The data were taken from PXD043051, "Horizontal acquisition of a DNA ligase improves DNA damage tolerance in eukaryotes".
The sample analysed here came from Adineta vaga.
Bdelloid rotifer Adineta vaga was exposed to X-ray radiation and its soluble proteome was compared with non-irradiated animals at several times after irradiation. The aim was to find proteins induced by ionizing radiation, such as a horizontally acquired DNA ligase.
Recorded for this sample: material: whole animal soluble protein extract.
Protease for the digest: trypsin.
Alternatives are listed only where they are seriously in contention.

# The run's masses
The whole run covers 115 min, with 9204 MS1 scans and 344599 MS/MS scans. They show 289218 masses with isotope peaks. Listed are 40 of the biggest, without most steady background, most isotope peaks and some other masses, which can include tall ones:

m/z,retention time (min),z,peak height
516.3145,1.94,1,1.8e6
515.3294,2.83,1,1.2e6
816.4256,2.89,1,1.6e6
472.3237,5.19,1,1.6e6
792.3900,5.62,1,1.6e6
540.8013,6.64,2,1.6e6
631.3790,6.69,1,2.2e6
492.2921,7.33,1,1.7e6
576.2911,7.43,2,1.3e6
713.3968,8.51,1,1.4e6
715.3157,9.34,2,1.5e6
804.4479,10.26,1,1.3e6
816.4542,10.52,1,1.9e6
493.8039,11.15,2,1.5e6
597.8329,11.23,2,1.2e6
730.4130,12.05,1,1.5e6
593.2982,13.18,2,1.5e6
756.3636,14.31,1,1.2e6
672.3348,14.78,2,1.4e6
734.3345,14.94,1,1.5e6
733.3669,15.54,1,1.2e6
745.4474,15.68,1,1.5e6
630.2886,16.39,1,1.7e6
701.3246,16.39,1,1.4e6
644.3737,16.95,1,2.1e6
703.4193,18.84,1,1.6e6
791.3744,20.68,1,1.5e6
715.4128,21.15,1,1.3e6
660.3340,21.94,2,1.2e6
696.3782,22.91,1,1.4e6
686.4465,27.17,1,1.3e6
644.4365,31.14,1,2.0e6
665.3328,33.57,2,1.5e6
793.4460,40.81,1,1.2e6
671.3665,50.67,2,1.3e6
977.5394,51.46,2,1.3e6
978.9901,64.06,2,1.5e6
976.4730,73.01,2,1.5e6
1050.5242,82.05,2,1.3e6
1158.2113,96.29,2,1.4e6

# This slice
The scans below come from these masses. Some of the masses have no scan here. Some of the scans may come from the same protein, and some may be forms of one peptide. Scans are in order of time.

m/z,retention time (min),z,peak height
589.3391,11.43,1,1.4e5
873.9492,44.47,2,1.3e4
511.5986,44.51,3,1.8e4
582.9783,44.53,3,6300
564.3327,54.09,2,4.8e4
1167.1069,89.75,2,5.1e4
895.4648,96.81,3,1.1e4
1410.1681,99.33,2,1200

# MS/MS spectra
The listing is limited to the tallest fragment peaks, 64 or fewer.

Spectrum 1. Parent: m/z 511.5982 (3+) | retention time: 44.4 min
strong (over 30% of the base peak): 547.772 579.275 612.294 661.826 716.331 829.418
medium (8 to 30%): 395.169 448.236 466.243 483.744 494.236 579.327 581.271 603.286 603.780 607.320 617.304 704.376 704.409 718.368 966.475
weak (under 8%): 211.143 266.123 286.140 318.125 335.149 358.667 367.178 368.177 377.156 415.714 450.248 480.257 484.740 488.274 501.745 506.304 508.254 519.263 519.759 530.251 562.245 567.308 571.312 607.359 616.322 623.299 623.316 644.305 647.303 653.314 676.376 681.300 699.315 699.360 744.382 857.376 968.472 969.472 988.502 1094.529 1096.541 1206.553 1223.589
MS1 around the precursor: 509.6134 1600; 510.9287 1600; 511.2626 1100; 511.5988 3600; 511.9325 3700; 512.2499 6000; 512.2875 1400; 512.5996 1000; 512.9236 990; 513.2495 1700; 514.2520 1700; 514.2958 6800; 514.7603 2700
ID: PIVEGAHIHMLC(cam)R
Conf.: confident, 99%
Lower-ranked matches: none found
Peak annotations: 335.149 (y2 +C(cam)R); 448.236 (y3 +L); 579.275 (y4 +M); 716.331 (y5 +H); 358.667 (y5++); 829.418 (y6 +I); 966.475 (y7 +H); 483.744 (y7++); 519.263 (y8++ +A); 1094.529 (y9 +G); 547.772 (y9++); 1223.589 (y10 +E); 612.294 (y10++); 661.826 (y11++ +V); 718.368 (y12++ +I); 211.143 (b2 +PI); 567.308 (b6); 704.376 (b7 +H); 318.125 (y2-NH3); 562.245 (y4-NH3); 699.315 (y5-NH3); 1206.553 (y10-NH3); 603.286 (y10-H2O++); 603.780 (y10-NH3++); 653.314 (y11-NH3++); 676.376 (a7); 266.123 (internal GAH); 286.140 (internal VEG); 395.169 (internal EGAH)

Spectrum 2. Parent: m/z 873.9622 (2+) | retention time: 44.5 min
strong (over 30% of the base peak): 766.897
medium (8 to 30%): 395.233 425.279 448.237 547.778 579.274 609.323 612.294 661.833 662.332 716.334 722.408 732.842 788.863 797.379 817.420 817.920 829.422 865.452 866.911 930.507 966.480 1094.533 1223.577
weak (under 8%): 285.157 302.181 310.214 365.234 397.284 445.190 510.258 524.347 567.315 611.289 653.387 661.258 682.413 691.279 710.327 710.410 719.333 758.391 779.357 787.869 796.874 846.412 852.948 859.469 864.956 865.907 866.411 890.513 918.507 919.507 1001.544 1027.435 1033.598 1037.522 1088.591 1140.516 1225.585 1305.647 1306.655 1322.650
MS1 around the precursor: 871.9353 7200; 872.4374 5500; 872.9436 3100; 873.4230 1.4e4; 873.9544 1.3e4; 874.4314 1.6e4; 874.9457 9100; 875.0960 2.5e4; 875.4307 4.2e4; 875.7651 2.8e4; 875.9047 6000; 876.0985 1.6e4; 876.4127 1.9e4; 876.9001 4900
Compared with scan 1, this peptide measures about 214.14 Da heavier. Recurring here: scan 1's y5, y6, y7, y9, y9++, y10, y10++ and y11++. Shifted by that mass: scan 1's b2 to 425.279 (b4 here), b7 to 918.507 (b9 here).
ID: ITPIVEGAHIHMLC(cam)R
Conf.: confident, 99%
Lower-ranked matches: none found
Peak annotations: 448.237 (y3 +LC(cam)R); 579.274 (y4 +M); 716.334 (y5 +H); 829.422 (y6 +I); 966.480 (y7 +H); 1037.522 (y8 +A); 1094.533 (y9 +G); 547.778 (y9++); 1223.577 (y10 +E); 612.294 (y10++); 1322.650 (y11 +V); 661.833 (y11++); 766.897 (y13++ +PI); 817.420 (y14++ +T); 425.279 (b4); 524.347 (b5 +V); 653.387 (b6 +E); 710.410 (b7 +G); 918.507 (b9 +AH); 758.391 (y13-NH3++); 397.284 (a4); 682.413 (a7); 890.513 (a9); 864.956 (p-H2O++); 865.452 (p-NH3++); 310.214 (internal PIV); 567.315 (internal PIVEGA); 662.332 (y11++ iso1); 817.920 (y14++ iso1); 919.507 (b9 iso1)

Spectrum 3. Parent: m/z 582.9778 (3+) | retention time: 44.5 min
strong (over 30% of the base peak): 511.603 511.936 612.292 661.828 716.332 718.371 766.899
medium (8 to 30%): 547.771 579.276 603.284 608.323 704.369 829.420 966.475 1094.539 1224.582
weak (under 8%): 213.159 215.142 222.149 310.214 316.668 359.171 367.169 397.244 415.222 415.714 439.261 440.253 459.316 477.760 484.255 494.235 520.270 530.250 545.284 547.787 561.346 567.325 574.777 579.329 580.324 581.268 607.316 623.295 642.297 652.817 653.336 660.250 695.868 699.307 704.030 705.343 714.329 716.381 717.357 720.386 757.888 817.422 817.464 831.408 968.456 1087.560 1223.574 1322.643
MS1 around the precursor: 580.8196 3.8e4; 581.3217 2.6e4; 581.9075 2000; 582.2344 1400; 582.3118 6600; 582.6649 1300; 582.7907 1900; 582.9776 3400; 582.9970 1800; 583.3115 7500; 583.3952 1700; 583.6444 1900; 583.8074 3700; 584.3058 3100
Same neutral mass as scan 2, at another charge and at about the same time. Shared peaks include that scan's y9, y9++, y10, y10++, y11, y11++, y13++ and y14++.
ID: ITPIVEGAHIHMLC(cam)R
Conf.: confident, 99%
Lower-ranked matches: none found
Peak annotations: 579.276 (y4); 716.332 (y5 +H); 829.420 (y6 +I); 966.475 (y7 +H); 1094.539 (y9 +GA); 547.771 (y9++); 1223.574 (y10 +E); 612.292 (y10++); 1322.643 (y11 +V); 661.828 (y11++); 718.371 (y12++ +I); 766.899 (y13++ +P); 511.603 (y13+++); 817.422 (y14++ +T); 545.284 (y14+++); 215.142 (b2 +IT); 699.307 (y5-NH3); 603.284 (y10-H2O++); 652.817 (y11-H2O++); 757.888 (y13-H2O++); 213.159 (internal IV); 310.214 (internal PIV); 511.936 (y13+++ iso1)

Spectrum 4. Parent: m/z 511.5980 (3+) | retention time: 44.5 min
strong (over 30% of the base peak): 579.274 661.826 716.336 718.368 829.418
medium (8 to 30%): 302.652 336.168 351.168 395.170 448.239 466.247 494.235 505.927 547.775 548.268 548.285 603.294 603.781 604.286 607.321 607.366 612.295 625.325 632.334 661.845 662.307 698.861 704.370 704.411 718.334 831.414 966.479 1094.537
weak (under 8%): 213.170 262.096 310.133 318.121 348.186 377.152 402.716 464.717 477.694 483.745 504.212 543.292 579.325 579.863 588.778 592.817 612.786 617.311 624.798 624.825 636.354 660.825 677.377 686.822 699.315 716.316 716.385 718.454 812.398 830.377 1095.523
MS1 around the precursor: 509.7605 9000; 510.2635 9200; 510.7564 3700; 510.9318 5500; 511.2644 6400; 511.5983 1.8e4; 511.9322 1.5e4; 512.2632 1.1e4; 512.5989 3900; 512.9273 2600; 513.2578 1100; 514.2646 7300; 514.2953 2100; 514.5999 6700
Same precursor as scan 1 and at about the same time. The peaks in common include that scan's y6, y7, y7++, y9, y9++, y10++, y11++ and y12++.
ID: PIVEGAHIHMLC(cam)R
Conf.: confident, 99%
Lower-ranked matches: none found
Peak annotations: 448.239 (y3 +LC(cam)R); 579.274 (y4 +M); 716.336 (y5 +H); 829.418 (y6 +I); 966.479 (y7 +H); 483.745 (y7++); 1094.537 (y9 +GA); 547.775 (y9++); 612.295 (y10++ +E); 661.826 (y11++ +V); 718.368 (y12++ +I); 704.370 (b7); 543.292 (b10++ +IHM); 318.121 (y2-NH3); 699.315 (y5-NH3); 812.398 (y6-NH3); 603.294 (y10-H2O++); 603.781 (y10-NH3++); 505.927 (p-NH3+++); 395.170 (internal EGAH)

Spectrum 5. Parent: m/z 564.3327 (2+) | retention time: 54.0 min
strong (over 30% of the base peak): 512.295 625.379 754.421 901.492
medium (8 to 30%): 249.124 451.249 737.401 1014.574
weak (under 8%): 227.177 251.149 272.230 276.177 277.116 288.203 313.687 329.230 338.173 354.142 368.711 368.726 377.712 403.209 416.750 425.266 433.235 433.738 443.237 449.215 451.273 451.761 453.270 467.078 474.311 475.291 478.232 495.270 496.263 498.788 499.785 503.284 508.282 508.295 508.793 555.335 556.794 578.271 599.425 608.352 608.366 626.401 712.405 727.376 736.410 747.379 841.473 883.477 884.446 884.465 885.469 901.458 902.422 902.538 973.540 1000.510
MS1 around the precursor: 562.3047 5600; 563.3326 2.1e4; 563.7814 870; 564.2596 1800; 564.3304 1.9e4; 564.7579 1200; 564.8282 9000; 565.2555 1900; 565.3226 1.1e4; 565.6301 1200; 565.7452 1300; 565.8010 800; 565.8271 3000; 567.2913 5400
ID: LLFEISHLR
Conf.: confident, 99%
Lower-ranked matches: none found
Peak annotations: 288.203 (y2 +LR); 425.266 (y3 +H); 512.295 (y4 +S); 625.379 (y5 +I); 754.421 (y6 +E); 377.712 (y6++); 901.492 (y7 +F); 451.249 (y7++); 1014.574 (y8 +L); 227.177 (b2 +LL); 503.284 (b4 +FE); 495.270 (y4-NH3); 608.352 (y5-NH3); 736.410 (y6-H2O); 737.401 (y6-NH3); 368.711 (y6-H2O++); 883.477 (y7-H2O); 884.465 (y7-NH3); 498.788 (y8-H2O++); 475.291 (a4); 251.149 (internal HL)

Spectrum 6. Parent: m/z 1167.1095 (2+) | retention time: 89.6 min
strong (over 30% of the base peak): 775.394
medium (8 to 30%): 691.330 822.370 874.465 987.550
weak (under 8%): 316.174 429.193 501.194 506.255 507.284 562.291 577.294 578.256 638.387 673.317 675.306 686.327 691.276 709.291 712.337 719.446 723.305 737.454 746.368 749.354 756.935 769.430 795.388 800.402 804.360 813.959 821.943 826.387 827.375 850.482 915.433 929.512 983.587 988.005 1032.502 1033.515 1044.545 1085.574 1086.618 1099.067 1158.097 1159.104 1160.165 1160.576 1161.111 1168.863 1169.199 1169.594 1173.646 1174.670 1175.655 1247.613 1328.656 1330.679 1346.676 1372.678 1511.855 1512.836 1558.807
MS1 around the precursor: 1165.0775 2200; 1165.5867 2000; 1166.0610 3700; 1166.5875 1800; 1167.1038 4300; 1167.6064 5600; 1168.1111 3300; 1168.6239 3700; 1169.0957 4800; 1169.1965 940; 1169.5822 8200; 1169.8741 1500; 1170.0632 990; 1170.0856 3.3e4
ID: FVLDSEMPLQSVLVPTAETTR
Conf.: confident, 99%
Lower-ranked matches: none found
Peak annotations: 506.255 (y4); 577.294 (y5 +A); 775.394 (y7 +PT); 874.465 (y8 +V); 987.550 (y9 +L); 1086.618 (y10 +V); 1173.646 (y11 +S); 1511.855 (y14 +PLQ); 821.943 (y15++ +M); 562.291 (b5); 691.330 (b6 +E); 822.370 (b7 +M); 1032.502 (b9 +PL); 1160.576 (b10 +Q); 1247.613 (b11 +S); 1346.676 (b12 +V); 1558.807 (b14 +LV); 673.317 (b6-H2O); 804.360 (b7-H2O); 1328.656 (b12-H2O); 1158.097 (p-H2O++); 638.387 (internal PLQSVL)

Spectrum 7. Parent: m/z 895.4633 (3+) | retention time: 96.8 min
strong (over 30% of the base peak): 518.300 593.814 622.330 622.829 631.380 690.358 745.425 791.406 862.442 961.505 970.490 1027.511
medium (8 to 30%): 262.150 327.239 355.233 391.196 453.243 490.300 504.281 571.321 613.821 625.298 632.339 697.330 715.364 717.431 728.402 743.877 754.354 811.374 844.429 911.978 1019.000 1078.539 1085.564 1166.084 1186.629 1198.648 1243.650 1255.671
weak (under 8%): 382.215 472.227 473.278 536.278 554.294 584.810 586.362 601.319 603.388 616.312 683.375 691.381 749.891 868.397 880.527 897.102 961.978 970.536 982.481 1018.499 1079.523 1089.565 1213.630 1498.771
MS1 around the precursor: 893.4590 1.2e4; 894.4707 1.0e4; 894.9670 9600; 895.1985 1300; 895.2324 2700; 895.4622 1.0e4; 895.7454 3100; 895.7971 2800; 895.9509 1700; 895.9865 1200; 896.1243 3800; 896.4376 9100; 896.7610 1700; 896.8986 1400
ID: AGILYINPADLGWNPQVATWIDTR
Conf.: confident, 99%
Lower-ranked matches: none found
Peak annotations: 391.196 (y3 +DTR); 504.281 (y4 +I); 690.358 (y5 +W); 791.406 (y6 +T); 862.442 (y7 +A); 961.505 (y8 +V); 1089.565 (y9 +Q); 1186.629 (y10 +P); 593.814 (y10++); 743.877 (y12++ +WN); 970.490 (y17++); 1027.511 (y18++ +N); 355.233 (b4); 518.300 (b5 +Y); 631.380 (b6 +I); 745.425 (b7 +N); 1198.648 (b12); 1498.771 (b14 +WN); 844.429 (y7-H2O); 536.278 (y9-H2O++); 584.810 (y10-H2O++); 961.978 (y17-NH3++); 1018.499 (y18-H2O++); 1019.000 (y18-NH3++); 728.402 (b7-NH3); 327.239 (a4); 490.300 (a5); 603.388 (a6); 717.431 (a7)

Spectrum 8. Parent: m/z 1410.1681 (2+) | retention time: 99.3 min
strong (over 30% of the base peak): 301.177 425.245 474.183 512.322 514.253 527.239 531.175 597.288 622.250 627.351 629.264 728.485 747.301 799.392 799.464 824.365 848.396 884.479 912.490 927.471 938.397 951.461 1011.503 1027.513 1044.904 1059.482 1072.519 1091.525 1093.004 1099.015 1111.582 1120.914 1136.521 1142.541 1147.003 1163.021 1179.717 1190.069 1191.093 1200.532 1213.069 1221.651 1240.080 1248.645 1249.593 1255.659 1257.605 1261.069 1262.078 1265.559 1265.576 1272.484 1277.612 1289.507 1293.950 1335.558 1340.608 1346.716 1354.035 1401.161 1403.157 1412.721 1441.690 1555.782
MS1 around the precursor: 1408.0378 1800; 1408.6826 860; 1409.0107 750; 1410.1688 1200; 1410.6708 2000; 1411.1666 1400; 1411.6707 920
ID: WIVLDGDIDPMWIESLNTVMDDNK
Conf.: fairly confident, 90%
Lower-ranked matches: none found
Peak annotations: 622.250 (y5); 1136.521 (y10); 1265.576 (y11 +E); 848.396 (y14++ +MWI); 512.322 (b4); 627.351 (b5 +D); 799.392 (b7 +GD); 912.490 (b8 +I); 1027.513 (b9 +D); 1441.690 (b12 +PMW); 474.183 (y4-NH3); 1059.482 (y18-H2O++); 1401.161 (p-H2O++)

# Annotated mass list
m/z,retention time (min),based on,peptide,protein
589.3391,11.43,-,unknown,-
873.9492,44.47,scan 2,ITPIVEGAHIHMLC(cam)R,"Dynein beta chain, ciliary (A0A813T3S5)"
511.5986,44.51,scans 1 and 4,PIVEGAHIHMLC(cam)R,"Dynein beta chain, ciliary (A0A813T3S5)"
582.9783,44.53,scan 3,ITPIVEGAHIHMLC(cam)R,"Dynein beta chain, ciliary (A0A813T3S5)"
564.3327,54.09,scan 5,LLFEISHLR,"Dynein beta chain, ciliary (A0A813T3S5)"
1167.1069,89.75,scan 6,FVLDSEMPLQSVLVPTAETTR,"Dynein beta chain, ciliary (A0A813T3S5)"
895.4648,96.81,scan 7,AGILYINPADLGWNPQVATWIDTR,"Dynein beta chain, ciliary (A0A813T3S5)"
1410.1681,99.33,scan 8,WIVLDGDIDPMWIESLNTVMDDNK,"Dynein beta chain, ciliary (A0A813T3S5)"

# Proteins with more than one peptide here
- Scans 1, 2, 3, 4, 5, 6, 7 and 8: 6 peptides of Dynein beta chain, ciliary (EDS130_LOCUS5098, A0A813T3S5, Adineta ricciae). These scans cover residues 2241-2264, 2282-2290, 2300-2323, 2354-2368 and 2457-2477 of its 4558 residues.